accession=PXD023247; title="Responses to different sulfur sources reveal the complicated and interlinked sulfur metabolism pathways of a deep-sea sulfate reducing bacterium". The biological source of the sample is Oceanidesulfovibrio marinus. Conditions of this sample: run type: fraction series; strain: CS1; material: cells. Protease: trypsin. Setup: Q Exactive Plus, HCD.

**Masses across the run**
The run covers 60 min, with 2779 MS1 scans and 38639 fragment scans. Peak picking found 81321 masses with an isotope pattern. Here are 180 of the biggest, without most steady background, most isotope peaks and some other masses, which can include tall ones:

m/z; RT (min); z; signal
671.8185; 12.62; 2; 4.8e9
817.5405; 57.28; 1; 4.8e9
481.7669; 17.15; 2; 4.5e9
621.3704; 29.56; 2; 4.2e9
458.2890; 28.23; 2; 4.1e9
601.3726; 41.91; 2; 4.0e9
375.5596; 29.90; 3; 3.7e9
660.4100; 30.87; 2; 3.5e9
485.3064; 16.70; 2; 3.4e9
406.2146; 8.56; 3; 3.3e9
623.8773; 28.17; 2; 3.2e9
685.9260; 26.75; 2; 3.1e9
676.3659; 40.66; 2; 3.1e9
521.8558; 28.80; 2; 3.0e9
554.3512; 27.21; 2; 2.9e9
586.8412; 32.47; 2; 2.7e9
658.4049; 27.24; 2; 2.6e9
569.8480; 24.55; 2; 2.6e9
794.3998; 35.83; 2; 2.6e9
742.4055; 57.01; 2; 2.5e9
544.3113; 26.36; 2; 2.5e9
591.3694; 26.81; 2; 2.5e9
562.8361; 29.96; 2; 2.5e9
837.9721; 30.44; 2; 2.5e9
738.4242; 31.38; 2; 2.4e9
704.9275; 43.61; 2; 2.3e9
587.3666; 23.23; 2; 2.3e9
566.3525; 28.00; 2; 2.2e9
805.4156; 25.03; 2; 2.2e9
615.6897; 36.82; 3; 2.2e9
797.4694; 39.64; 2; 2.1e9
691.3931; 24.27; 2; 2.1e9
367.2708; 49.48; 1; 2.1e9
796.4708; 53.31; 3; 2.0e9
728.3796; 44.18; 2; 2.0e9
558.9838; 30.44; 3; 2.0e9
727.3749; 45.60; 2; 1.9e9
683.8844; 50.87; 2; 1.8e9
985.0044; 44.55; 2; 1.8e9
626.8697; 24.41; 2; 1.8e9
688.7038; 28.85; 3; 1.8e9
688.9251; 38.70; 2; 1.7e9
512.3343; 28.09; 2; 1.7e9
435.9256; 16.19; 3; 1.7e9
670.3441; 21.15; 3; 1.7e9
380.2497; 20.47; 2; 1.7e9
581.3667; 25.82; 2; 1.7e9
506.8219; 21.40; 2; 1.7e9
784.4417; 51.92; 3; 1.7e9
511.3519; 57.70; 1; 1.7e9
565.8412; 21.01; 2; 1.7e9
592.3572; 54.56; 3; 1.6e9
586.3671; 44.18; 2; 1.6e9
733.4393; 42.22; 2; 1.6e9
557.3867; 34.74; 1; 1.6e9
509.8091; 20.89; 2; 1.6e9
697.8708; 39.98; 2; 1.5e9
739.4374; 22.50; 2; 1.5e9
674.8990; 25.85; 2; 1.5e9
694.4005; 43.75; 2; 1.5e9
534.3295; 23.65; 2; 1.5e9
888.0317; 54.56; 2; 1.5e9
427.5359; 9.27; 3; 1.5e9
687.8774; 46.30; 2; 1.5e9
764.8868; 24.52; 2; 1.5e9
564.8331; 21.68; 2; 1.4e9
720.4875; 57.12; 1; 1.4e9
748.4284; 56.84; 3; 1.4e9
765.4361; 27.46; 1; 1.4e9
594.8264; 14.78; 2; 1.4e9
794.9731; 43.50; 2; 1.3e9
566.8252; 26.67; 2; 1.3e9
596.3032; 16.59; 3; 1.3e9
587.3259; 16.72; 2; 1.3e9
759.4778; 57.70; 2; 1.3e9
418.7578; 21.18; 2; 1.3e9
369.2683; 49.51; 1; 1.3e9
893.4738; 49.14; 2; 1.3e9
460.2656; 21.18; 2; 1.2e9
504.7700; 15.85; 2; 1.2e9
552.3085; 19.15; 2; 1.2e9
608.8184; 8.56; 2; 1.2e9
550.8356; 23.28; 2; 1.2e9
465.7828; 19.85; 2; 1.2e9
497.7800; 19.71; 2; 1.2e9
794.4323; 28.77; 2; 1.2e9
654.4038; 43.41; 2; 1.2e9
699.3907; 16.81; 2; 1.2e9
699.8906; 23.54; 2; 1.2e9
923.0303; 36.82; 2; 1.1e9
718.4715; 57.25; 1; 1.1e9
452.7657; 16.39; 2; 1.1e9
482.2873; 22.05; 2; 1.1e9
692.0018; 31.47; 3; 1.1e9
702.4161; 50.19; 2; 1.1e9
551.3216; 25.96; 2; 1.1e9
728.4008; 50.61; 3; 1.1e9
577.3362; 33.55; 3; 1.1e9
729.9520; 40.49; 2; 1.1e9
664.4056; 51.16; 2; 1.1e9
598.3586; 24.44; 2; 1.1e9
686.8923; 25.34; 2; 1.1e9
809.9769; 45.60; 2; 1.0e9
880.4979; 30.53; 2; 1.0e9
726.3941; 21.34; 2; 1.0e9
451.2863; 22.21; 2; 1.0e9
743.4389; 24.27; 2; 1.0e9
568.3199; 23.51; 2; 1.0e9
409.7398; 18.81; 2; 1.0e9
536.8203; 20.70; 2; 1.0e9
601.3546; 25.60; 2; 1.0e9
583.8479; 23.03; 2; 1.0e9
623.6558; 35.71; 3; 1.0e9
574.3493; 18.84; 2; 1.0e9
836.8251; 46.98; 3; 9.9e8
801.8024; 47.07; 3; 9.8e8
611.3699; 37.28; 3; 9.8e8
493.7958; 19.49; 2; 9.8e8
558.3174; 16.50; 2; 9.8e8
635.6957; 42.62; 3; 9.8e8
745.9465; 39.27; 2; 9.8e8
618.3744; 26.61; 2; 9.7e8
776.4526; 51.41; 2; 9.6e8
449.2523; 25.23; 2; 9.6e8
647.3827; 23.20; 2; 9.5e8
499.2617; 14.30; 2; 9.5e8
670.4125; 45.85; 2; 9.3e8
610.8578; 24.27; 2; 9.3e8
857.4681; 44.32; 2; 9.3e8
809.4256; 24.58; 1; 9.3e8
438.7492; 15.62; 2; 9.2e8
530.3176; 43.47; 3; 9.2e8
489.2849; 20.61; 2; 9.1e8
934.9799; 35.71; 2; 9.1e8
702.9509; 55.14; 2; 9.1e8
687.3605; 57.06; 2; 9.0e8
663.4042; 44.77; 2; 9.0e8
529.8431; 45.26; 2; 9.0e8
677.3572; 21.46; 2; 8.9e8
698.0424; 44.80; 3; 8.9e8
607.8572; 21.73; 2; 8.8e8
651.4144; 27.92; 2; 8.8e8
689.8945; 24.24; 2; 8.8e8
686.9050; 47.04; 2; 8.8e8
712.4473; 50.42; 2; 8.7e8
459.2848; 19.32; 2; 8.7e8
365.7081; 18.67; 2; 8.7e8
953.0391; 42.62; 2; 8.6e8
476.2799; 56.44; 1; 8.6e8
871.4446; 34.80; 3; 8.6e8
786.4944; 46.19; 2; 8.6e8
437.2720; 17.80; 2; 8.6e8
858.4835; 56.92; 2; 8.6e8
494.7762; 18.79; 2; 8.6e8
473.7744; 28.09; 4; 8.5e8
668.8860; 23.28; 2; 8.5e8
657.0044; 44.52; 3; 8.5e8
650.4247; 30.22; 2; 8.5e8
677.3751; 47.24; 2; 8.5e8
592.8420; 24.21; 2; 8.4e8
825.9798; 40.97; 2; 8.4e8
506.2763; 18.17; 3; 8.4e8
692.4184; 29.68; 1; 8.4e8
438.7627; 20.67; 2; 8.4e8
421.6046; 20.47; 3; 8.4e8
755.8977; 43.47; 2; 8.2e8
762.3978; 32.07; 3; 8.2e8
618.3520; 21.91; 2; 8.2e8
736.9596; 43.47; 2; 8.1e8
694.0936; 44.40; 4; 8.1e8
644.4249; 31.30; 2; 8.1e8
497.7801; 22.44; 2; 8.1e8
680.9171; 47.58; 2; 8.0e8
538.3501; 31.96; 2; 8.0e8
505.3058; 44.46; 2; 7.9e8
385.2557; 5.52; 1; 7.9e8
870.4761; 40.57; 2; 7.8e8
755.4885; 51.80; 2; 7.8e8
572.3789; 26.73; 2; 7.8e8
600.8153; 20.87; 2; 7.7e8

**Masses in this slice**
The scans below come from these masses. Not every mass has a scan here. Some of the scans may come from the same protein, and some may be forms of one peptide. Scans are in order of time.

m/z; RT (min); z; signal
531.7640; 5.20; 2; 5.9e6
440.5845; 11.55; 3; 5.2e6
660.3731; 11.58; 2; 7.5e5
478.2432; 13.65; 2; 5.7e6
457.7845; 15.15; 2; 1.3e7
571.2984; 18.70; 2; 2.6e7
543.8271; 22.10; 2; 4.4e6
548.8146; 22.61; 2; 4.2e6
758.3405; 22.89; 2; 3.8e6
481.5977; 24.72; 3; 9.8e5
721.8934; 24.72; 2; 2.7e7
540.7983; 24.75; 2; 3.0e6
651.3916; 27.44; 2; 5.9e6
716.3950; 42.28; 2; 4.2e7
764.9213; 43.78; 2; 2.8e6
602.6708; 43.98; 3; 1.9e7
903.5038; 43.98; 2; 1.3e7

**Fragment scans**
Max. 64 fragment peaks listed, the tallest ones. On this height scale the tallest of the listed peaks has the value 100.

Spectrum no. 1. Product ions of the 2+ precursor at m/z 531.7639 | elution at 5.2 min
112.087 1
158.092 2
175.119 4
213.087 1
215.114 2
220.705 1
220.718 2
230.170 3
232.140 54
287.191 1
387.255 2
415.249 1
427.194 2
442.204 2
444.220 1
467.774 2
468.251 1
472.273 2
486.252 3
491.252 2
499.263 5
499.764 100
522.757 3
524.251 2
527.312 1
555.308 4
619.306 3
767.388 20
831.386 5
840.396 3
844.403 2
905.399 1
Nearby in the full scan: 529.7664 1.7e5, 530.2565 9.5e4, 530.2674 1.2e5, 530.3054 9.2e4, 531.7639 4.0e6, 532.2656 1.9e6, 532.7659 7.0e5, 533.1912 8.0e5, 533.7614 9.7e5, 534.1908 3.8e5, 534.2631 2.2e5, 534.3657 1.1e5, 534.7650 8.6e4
Annotated peaks: [(112.09, "imm R-NH3"), (158.09, "y1-NH3"), (175.12, "y1"), (215.11, "y2-NH3"), (230.17, "cleaved tag"), (232.14, "y2"), (287.19, "b1"), (387.26, "a2"), (415.25, "b2"), (427.19, "y4-NH3"), (444.22, "y4"), (472.27, "b3"), (499.76, "p-CH4SO++"), (522.76, "p-H2O++"), (555.31, "b4-CH4SO"), (619.31, "b4"), (767.39, "b6-CH4SO"), (831.39, "b6")]
Candidates, best first:
- (+229.16)-GQGM(+15.99)PDGR: 0.95
Protein: Response regulator transcription factor (E8L03_19590, A0ABX6NJY2)

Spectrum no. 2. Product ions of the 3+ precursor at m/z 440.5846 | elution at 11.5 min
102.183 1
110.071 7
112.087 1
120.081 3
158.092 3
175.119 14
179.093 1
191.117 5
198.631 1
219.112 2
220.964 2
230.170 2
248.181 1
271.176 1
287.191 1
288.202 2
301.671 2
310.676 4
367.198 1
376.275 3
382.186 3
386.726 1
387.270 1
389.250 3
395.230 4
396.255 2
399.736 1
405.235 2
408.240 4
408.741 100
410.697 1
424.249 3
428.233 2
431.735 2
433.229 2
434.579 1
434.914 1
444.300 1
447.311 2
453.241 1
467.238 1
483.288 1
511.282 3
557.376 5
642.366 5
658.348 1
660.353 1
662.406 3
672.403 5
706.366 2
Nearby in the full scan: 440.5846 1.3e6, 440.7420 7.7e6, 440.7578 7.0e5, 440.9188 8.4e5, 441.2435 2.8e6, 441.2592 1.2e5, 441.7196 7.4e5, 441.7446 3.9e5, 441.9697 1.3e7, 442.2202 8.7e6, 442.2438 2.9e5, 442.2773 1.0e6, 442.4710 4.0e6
Annotated peaks: [(110.07, "imm H"), (112.09, "imm R-NH3"), (158.09, "y1-NH3"), (175.12, "y1"), (230.17, "cleaved tag"), (271.18, "y2-NH3"), (287.19, "b1"), (288.20, "y2"), (382.19, "b5++"), (387.27, "y3"), (396.26, "a2"), (405.24, "y7++"), (410.70, "b6++"), (424.25, "b2"), (434.58, "p-H2O+++"), (434.91, "p-H2O+++ isotope"), (467.24, "b7++"), (483.29, "a3"), (511.28, "b3"), (557.38, "y5"), (672.40, "y6")]
Candidates, best first:
- (+229.16)-GHSHDGLVLR: 0.99
Protein: XdhC family protein (DQK91_11385, A0A6P1ZHF5)

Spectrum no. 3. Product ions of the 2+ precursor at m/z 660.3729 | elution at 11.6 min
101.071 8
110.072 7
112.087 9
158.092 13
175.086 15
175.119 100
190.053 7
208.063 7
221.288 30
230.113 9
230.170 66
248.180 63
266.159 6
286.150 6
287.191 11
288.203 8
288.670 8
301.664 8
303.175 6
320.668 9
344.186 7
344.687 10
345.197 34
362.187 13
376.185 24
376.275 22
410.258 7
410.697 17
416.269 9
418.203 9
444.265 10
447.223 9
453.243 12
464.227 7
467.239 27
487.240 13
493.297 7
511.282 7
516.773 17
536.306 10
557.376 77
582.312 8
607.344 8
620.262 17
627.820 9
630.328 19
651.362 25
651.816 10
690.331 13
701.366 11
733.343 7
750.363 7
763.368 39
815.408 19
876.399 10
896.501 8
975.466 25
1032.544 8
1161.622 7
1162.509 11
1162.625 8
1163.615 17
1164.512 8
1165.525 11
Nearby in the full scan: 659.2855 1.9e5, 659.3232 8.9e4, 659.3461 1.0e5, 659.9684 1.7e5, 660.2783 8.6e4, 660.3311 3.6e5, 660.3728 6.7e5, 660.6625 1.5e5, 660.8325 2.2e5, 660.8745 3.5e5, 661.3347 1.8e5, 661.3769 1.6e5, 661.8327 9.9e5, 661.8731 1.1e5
The same neutral mass as scan 2, at another charge and at about the same time. Shared peaks include scan 2's b1, b3, b6++, b7++, y1, y2 and y5.
Annotated peaks: [(110.07, "imm H"), (112.09, "imm R-NH3"), (158.09, "y1-NH3"), (175.12, "y1"), (230.17, "cleaved tag"), (287.19, "b1"), (288.20, "y2"), (410.70, "b6++"), (467.24, "b7++"), (511.28, "b3"), (516.77, "b8++"), (557.38, "y5"), (630.33, "b4-H2O"), (651.36, "p-H2O++"), (763.37, "b5"), (896.50, "y8"), (1032.54, "b8")]
Candidates, best first:
- (+229.16)-GHSHDGLVLR: 0.99
Protein: XdhC family protein (DQK91_11385, A0A6P1ZHF5)

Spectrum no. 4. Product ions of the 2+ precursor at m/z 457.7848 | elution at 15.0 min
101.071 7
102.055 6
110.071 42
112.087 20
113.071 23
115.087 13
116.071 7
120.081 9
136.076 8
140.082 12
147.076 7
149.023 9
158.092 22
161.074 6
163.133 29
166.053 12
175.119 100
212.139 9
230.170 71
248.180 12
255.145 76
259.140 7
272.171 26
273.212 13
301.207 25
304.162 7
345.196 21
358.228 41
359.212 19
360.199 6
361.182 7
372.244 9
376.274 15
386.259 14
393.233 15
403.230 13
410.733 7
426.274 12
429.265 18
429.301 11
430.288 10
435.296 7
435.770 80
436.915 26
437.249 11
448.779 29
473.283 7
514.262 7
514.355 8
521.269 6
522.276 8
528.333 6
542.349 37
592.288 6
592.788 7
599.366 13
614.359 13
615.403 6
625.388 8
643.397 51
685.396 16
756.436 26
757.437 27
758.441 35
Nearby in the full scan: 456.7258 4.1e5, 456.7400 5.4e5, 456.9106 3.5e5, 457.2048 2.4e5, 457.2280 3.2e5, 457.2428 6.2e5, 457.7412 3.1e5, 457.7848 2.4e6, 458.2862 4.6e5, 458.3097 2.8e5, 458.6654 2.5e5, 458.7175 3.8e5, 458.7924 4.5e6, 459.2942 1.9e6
Annotated peaks: [(112.09, "imm R-NH3"), (158.09, "y1-NH3"), (175.12, "y1"), (230.17, "cleaved tag"), (255.15, "y2-NH3"), (272.17, "y2"), (273.21, "a1"), (301.21, "b1"), (372.24, "b2"), (429.27, "b3"), (448.78, "p-H2O++"), (514.36, "a4"), (542.35, "b4"), (614.36, "y6"), (615.40, "a5"), (625.39, "b5-H2O"), (643.40, "b5")]
Candidates, best first:
- (+229.16)-AAGLTPR: 0.99
Protein: DUF1045 domain-containing protein (E8L03_02950, A0ABX6NCH8)

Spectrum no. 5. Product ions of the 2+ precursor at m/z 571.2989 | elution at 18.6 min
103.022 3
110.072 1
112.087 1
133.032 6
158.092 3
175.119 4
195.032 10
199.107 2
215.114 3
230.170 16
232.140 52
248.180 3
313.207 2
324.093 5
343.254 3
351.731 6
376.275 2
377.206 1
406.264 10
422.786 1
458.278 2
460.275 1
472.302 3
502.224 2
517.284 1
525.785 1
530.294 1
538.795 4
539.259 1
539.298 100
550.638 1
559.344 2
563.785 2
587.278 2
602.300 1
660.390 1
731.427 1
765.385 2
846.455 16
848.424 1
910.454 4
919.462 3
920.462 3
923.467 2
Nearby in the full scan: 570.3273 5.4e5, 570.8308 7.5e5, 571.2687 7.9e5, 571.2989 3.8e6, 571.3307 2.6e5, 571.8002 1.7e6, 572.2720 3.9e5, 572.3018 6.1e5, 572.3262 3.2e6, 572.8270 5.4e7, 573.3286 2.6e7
Annotated peaks: [(112.09, "imm R-NH3"), (158.09, "y1-NH3"), (175.12, "y1"), (215.11, "y2-NH3"), (230.17, "cleaved tag"), (232.14, "y2"), (377.21, "b1"), (460.28, "b2-CH4SO"), (502.22, "y5-NH3"), (539.30, "p-CH4SO++"), (559.34, "b3-CH4SO"), (660.39, "b4-CH4SO"), (731.43, "b5-CH4SO"), (765.39, "y7"), (846.46, "b6-CH4SO"), (910.45, "b6")]
Candidates, best first:
- (+229.16)-M(+15.99)FVTADGR: 0.90
Protein: XdhC family protein (DQK91_11385, A0A6P1ZHF5)

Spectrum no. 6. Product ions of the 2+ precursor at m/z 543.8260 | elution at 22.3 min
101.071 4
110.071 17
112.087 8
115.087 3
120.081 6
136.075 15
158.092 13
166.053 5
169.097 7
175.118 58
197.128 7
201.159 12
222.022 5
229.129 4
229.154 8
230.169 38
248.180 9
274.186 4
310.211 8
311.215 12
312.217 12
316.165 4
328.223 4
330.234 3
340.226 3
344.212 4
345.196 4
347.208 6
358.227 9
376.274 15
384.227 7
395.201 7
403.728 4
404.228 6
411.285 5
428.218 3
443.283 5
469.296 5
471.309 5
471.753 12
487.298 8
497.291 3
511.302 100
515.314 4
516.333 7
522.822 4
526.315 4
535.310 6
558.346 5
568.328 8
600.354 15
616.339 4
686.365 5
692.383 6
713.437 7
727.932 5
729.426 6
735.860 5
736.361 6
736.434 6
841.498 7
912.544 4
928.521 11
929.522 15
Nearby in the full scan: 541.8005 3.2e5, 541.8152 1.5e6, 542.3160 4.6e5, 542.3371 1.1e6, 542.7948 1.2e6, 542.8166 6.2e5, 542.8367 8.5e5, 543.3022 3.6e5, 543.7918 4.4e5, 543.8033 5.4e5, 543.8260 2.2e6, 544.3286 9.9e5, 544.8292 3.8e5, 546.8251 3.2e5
Annotated peaks: [(101.07, "imm Q"), (112.09, "imm R-NH3"), (158.09, "y1-NH3"), (175.12, "y1"), (229.13, "y2-NH3"), (230.17, "cleaved tag"), (330.23, "a1"), (358.23, "b1"), (471.31, "b2"), (487.30, "y4"), (535.31, "p-NH3++"), (600.35, "b3"), (616.34, "y5"), (713.44, "b4"), (729.43, "y6"), (841.50, "b5")]
Candidates, best first:
- (+229.16)-QLELQAR: 0.99
Protein: Multidrug efflux RND transporter permease subunit (E8L03_11760, A0ABX6NG15)

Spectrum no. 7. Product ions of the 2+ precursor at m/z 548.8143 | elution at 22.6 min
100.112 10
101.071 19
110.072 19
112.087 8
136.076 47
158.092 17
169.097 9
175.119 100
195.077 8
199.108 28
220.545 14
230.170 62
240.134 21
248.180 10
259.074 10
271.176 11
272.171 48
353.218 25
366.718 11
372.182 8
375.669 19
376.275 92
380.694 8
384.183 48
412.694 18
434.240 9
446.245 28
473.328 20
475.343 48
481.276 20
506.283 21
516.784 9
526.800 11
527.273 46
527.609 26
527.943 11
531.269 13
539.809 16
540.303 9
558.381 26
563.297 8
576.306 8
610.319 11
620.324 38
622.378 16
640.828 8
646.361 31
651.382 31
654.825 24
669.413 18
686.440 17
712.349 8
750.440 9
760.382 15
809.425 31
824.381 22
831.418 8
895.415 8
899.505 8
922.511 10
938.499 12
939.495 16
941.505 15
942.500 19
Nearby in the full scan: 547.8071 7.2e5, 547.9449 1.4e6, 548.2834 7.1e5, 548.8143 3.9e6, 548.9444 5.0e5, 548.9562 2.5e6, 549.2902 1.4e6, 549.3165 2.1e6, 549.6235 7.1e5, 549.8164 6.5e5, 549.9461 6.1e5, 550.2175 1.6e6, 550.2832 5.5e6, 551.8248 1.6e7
Annotated peaks: [(112.09, "imm R-NH3"), (136.08, "imm Y"), (158.09, "y1-NH3"), (175.12, "y1"), (230.17, "cleaved tag"), (271.18, "y2-NH3"), (434.24, "y3-NH3"), (446.25, "b2"), (539.81, "p-H2O++"), (540.30, "p-NH3++"), (646.36, "b4"), (651.38, "y5"), (809.43, "b5"), (922.51, "b6")]
Candidates, best first:
- (+229.16)-TDTVYLR: 0.30
Protein: Uncharacterized protein (E8L03_15330, A0ABX6NHU9), if the peptide is right

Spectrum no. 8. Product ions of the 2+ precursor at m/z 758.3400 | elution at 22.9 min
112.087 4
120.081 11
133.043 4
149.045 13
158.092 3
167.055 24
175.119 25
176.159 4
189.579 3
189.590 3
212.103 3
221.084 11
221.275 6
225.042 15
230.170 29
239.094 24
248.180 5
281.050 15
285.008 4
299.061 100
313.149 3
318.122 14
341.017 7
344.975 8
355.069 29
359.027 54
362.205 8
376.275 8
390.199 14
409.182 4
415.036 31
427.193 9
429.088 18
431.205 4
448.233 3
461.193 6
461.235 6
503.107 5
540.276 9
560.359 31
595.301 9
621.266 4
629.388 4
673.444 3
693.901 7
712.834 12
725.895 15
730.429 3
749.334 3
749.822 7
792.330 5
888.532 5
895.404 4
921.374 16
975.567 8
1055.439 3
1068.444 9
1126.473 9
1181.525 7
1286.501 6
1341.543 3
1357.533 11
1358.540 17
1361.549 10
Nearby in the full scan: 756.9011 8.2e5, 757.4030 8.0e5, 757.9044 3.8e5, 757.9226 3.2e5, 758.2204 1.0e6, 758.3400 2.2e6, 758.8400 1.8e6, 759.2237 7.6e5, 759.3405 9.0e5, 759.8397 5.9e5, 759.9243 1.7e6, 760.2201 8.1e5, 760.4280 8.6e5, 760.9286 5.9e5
Annotated peaks: [(112.09, "imm R-NH3"), (120.08, "imm F"), (133.04, "imm C(cam)"), (158.09, "y1-NH3"), (175.12, "y1"), (230.17, "cleaved tag"), (318.12, "y2-NH3"), (362.21, "a1"), (390.20, "b1"), (431.21, "y3-NH3"), (448.23, "y3"), (461.24, "b2"), (595.30, "y4"), (621.27, "b3"), (749.33, "p-H2O++"), (749.82, "p-NH3++"), (792.33, "b5"), (895.40, "y7"), (921.37, "b6"), (1055.44, "y8"), (1068.44, "b7"), (1126.47, "y9"), (1181.53, "b8"), (1341.54, "b9")]
Candidates, best first:
- (+229.16)-C(+57.02)AC(+57.02)GNEFLC(+57.02)R: 0.99
Protein: PilZ domain-containing protein (E8L03_20450, A0ABX6NKJ8)

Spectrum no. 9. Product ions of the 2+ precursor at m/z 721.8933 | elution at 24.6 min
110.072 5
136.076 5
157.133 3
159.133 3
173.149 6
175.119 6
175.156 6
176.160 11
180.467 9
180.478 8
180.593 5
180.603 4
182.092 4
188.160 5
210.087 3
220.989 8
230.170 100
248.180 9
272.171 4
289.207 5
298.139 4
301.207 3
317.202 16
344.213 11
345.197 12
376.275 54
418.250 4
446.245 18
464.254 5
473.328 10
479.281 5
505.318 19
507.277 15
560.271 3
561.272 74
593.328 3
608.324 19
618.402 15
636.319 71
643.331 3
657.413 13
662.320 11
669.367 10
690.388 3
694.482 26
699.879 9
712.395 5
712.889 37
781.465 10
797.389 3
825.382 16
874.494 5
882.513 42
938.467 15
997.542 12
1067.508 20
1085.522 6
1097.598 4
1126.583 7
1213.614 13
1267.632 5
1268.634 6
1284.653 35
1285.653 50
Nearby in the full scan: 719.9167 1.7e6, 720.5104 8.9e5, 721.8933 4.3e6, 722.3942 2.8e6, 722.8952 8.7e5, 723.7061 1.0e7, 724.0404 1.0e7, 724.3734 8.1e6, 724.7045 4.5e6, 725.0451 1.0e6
Annotated peaks: [(136.08, "imm Y"), (230.17, "cleaved tag"), (289.21, "a1"), (317.20, "b1"), (376.28, "y1"), (418.25, "a2"), (446.25, "b2"), (505.32, "y2"), (561.27, "b3"), (618.40, "y3"), (662.32, "b4"), (712.89, "p-H2O++"), (781.47, "y4"), (797.39, "a5"), (825.38, "b5"), (882.51, "y5"), (938.47, "b6"), (997.54, "y6"), (1067.51, "b7"), (1126.58, "y7")]
Candidates, best first:
- (+229.16)-SEDTYLEK(+229.16): 0.99
Protein: Multidrug efflux RND transporter permease subunit (E8L03_11760, A0ABX6NG15)

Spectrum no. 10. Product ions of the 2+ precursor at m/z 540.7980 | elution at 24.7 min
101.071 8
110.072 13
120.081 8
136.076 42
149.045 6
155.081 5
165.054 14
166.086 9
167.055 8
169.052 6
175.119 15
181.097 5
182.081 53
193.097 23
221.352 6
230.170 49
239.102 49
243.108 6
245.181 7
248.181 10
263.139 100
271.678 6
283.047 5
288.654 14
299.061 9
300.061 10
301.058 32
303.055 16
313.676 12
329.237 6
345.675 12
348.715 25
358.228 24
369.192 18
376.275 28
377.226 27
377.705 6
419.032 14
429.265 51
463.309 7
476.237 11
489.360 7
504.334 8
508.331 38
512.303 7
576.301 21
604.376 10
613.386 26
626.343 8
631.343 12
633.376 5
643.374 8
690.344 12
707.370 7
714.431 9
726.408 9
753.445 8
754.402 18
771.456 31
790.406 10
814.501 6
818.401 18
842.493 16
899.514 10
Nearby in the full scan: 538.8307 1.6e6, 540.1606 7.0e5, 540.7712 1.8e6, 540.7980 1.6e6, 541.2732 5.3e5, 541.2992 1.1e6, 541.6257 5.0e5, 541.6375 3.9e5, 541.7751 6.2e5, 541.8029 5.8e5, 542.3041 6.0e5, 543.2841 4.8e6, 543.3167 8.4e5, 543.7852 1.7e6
Annotated peaks: [(101.07, "imm Q"), (136.08, "imm Y"), (182.08, "y1"), (230.17, "cleaved tag"), (239.10, "y2"), (358.23, "b1"), (429.27, "b2"), (613.39, "b4"), (714.43, "b5"), (753.45, "b6-H2O"), (771.46, "b6"), (814.50, "a7"), (842.49, "b7"), (899.51, "b8")]
Candidates, best first:
- (+229.16)-QALATGAGY: 0.99
Protein: XdhC family protein (DQK91_11385, A0A6P1ZHF5)

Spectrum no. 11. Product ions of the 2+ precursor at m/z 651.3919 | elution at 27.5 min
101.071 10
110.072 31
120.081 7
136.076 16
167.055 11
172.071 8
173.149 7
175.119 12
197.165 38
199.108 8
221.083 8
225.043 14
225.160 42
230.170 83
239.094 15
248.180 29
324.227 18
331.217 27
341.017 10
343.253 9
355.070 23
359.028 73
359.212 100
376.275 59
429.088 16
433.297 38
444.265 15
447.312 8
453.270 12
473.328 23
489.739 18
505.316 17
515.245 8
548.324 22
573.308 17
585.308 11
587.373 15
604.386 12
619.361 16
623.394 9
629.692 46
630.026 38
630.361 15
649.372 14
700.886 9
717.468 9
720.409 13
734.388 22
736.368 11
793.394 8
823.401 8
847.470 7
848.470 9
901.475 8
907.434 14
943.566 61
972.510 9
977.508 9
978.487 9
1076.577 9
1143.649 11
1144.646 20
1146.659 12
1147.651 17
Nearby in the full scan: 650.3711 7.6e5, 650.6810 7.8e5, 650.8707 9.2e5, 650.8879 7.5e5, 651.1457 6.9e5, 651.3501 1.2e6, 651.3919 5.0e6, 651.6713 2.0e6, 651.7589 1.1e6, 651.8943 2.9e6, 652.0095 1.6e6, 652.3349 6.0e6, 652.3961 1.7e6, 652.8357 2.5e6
Annotated peaks: [(230.17, "cleaved tag"), (331.22, "a1"), (359.21, "b1"), (376.28, "y1"), (505.32, "y2"), (585.31, "b3"), (604.39, "y3"), (717.47, "y4"), (943.57, "y6")]
Candidates, best first:
- (+229.16)-EPELVEK(+229.16): 0.98
Protein: Uncharacterized protein (E8L03_15330, A0ABX6NHU9)

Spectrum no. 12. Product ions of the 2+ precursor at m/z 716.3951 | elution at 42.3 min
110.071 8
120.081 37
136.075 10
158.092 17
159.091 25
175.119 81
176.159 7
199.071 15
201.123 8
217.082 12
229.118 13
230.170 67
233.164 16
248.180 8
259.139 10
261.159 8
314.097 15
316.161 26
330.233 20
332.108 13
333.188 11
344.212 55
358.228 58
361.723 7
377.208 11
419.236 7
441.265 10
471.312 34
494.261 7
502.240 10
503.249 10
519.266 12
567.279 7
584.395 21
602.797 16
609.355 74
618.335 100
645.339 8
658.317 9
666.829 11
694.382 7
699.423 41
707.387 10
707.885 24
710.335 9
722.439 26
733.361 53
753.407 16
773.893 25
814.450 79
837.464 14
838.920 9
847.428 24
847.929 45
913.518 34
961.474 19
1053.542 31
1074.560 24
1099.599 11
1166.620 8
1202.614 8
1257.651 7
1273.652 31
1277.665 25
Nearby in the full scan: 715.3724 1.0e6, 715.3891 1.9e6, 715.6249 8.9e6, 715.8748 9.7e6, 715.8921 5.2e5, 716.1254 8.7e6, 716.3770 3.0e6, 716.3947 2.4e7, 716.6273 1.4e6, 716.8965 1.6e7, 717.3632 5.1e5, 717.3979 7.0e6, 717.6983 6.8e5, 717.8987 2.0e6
Annotated peaks: [(158.09, "y1-NH3"), (159.09, "imm W"), (175.12, "y1"), (201.12, "ID-CO internal"), (229.12, "ID internal"), (230.17, "cleaved tag"), (259.14, "y2-NH3"), (316.16, "y3-NH3"), (330.23, "a1"), (333.19, "y3"), (358.23, "b1"), (471.31, "b2"), (502.24, "y4-NH3"), (519.27, "y4"), (584.40, "b3"), (618.34, "y5"), (699.42, "b4"), (707.39, "p-H2O++"), (707.89, "p-NH3++"), (733.36, "y6"), (814.45, "b5"), (913.52, "b6"), (961.47, "y8"), (1074.56, "y9"), (1099.60, "b7")]
Candidates, best first:
- (+229.16)-QLIDDVWGTR: 0.99
Protein: Response regulator transcription factor (E8L03_19590, A0ABX6NJY2)

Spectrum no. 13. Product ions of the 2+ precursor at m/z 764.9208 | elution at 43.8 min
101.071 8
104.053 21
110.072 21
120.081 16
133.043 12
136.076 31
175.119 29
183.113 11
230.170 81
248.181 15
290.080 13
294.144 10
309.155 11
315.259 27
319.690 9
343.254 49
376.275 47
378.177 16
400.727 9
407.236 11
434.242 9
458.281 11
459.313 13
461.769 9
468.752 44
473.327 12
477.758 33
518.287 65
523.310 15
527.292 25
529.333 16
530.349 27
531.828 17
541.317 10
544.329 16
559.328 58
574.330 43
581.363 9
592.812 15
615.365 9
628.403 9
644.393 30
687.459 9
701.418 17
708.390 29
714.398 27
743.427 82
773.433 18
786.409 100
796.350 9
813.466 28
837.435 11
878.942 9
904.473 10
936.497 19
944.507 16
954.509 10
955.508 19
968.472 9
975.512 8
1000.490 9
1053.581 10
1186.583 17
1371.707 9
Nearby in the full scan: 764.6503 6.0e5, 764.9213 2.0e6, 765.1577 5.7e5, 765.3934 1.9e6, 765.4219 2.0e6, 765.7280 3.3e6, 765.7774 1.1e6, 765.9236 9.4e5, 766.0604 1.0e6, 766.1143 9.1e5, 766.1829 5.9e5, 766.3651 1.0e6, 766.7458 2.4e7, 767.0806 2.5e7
Annotated peaks: [(101.07, "imm Q"), (175.12, "y1"), (230.17, "cleaved tag"), (315.26, "a1"), (343.25, "b1"), (529.33, "b2"), (574.33, "y5"), (628.40, "b3"), (743.43, "b4"), (786.41, "y7"), (955.51, "b6"), (1186.58, "y10")]
Candidates, best first:
- (+229.16)-IWVDPDQLASR: 0.99
Protein: Multidrug efflux RND transporter permease subunit (E8L03_11760, A0ABX6NG15)

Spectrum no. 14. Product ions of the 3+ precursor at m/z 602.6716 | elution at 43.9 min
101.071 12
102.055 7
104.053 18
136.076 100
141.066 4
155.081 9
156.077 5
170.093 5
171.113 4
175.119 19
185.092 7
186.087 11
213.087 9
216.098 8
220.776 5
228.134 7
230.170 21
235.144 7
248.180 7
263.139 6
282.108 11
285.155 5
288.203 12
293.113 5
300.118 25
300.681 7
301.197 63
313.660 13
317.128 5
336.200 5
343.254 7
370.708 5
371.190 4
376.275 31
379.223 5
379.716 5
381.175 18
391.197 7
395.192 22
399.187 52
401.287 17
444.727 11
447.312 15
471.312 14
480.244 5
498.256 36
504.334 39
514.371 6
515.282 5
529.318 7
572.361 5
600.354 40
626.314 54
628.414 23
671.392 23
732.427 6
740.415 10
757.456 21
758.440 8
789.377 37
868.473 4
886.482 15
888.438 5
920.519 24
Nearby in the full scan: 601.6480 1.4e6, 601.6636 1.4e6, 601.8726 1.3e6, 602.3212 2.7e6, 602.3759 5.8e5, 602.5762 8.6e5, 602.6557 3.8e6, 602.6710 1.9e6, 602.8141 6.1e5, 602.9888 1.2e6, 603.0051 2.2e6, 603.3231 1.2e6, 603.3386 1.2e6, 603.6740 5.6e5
Annotated peaks: [(101.07, "imm Q"), (102.06, "imm E"), (136.08, "imm Y"), (175.12, "y1"), (230.17, "cleaved tag"), (288.20, "y2"), (343.25, "b1"), (401.29, "y3"), (471.31, "b2"), (514.37, "y4"), (572.36, "a3"), (600.35, "b3"), (628.41, "y5"), (671.39, "b4"), (740.42, "b5-H2O"), (757.46, "y6"), (868.47, "b6-H2O"), (886.48, "b6"), (920.52, "y7")]
Candidates, best first:
- (+229.16)-LQEASQYENIILR: 0.99
Protein: Multidrug efflux RND transporter permease subunit (E8L03_11760, A0ABX6NG15)

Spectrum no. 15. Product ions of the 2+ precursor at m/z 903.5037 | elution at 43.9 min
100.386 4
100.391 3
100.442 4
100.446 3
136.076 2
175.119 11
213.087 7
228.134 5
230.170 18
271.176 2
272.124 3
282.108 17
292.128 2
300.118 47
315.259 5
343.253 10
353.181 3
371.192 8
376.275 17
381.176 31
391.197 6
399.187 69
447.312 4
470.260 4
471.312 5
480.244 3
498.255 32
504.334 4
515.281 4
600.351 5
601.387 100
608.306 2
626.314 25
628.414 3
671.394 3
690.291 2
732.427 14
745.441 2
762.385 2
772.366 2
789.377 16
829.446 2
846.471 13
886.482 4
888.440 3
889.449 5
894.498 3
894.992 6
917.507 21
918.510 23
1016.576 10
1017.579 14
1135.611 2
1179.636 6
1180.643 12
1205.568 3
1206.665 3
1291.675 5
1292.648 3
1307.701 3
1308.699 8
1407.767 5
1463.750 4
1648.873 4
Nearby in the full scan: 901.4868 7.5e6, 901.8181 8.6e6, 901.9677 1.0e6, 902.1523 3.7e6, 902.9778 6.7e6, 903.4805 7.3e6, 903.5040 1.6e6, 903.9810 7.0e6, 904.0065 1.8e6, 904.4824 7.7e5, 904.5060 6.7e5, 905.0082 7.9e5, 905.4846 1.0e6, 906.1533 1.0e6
The same neutral mass as scan 14, at another charge and at about the same time. The peaks in common include that scan's b1, b2, b3, b4, b6, y1 and y5.
Annotated peaks: [(136.08, "imm Y"), (175.12, "y1"), (230.17, "cleaved tag"), (271.18, "y2-NH3"), (315.26, "a1"), (343.25, "b1"), (471.31, "b2"), (600.35, "b3"), (628.41, "y5"), (671.39, "b4"), (886.48, "b6"), (894.50, "p-H2O++"), (894.99, "p-NH3++"), (1135.61, "y9"), (1463.75, "y12")]
Candidates, best first:
- (+229.16)-LQEASQYENIILR: 0.90
Protein: Multidrug efflux RND transporter permease subunit (E8L03_11760, A0ABX6NG15)

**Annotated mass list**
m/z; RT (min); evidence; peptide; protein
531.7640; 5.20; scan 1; (+229.16)-GQGM(+15.99)PDGR; Response regulator transcription factor (A0ABX6NJY2)
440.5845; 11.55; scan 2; (+229.16)-GHSHDGLVLR; XdhC family protein (A0A6P1ZHF5)
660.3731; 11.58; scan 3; (+229.16)-GHSHDGLVLR; XdhC family protein (A0A6P1ZHF5)
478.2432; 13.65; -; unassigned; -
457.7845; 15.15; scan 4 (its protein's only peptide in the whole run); (+229.16)-AAGLTPR; DUF1045 domain-containing protein (A0ABX6NCH8) (rests on one peptide)
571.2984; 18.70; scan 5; (+229.16)-M(+15.99)FVTADGR; XdhC family protein (A0A6P1ZHF5)
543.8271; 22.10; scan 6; (+229.16)-QLELQAR; Multidrug efflux RND transporter permease subunit (A0ABX6NG15)
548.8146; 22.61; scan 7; (+229.16)-TDTVYLR (only a guess); Uncharacterized protein (A0ABX6NHU9), if the peptide is right
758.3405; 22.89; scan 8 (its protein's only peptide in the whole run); (+229.16)-C(+57.02)AC(+57.02)GNEFLC(+57.02)R; PilZ domain-containing protein (A0ABX6NKJ8) (rests on one peptide)
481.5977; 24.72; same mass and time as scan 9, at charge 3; (+229.16)-SEDTYLEK(+229.16); Multidrug efflux RND transporter permease subunit (A0ABX6NG15)
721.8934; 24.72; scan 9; (+229.16)-SEDTYLEK(+229.16); Multidrug efflux RND transporter permease subunit (A0ABX6NG15)
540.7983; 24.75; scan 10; (+229.16)-QALATGAGY; XdhC family protein (A0A6P1ZHF5)
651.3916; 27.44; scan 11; (+229.16)-EPELVEK(+229.16); Uncharacterized protein (A0ABX6NHU9)
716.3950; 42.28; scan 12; (+229.16)-QLIDDVWGTR; Response regulator transcription factor (A0ABX6NJY2)
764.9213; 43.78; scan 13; (+229.16)-IWVDPDQLASR; Multidrug efflux RND transporter permease subunit (A0ABX6NG15)
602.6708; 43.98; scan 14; (+229.16)-LQEASQYENIILR; Multidrug efflux RND transporter permease subunit (A0ABX6NG15)
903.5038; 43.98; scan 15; (+229.16)-LQEASQYENIILR; Multidrug efflux RND transporter permease subunit (A0ABX6NG15)

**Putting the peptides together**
- Scans 1 and 12: 2 peptides of Response regulator transcription factor (E8L03_19590, A0ABX6NJY2). These scans cover residues 96-103 and 301-310 of its 355 residues.
- Scans 2, 3, 5 and 10: 3 peptides of XdhC family protein (DQK91_11385, A0A6P1ZHF5). These scans cover residues 58-65 and 298-316 of its 378 residues.
- Scans 6, 9, 13, 14 and 15: 4 peptides of Multidrug efflux RND transporter permease subunit (E8L03_11760, A0ABX6NG15). These scans cover residues 187-197, 241-253, 678-684 and 1035-1042 of its 1055 residues.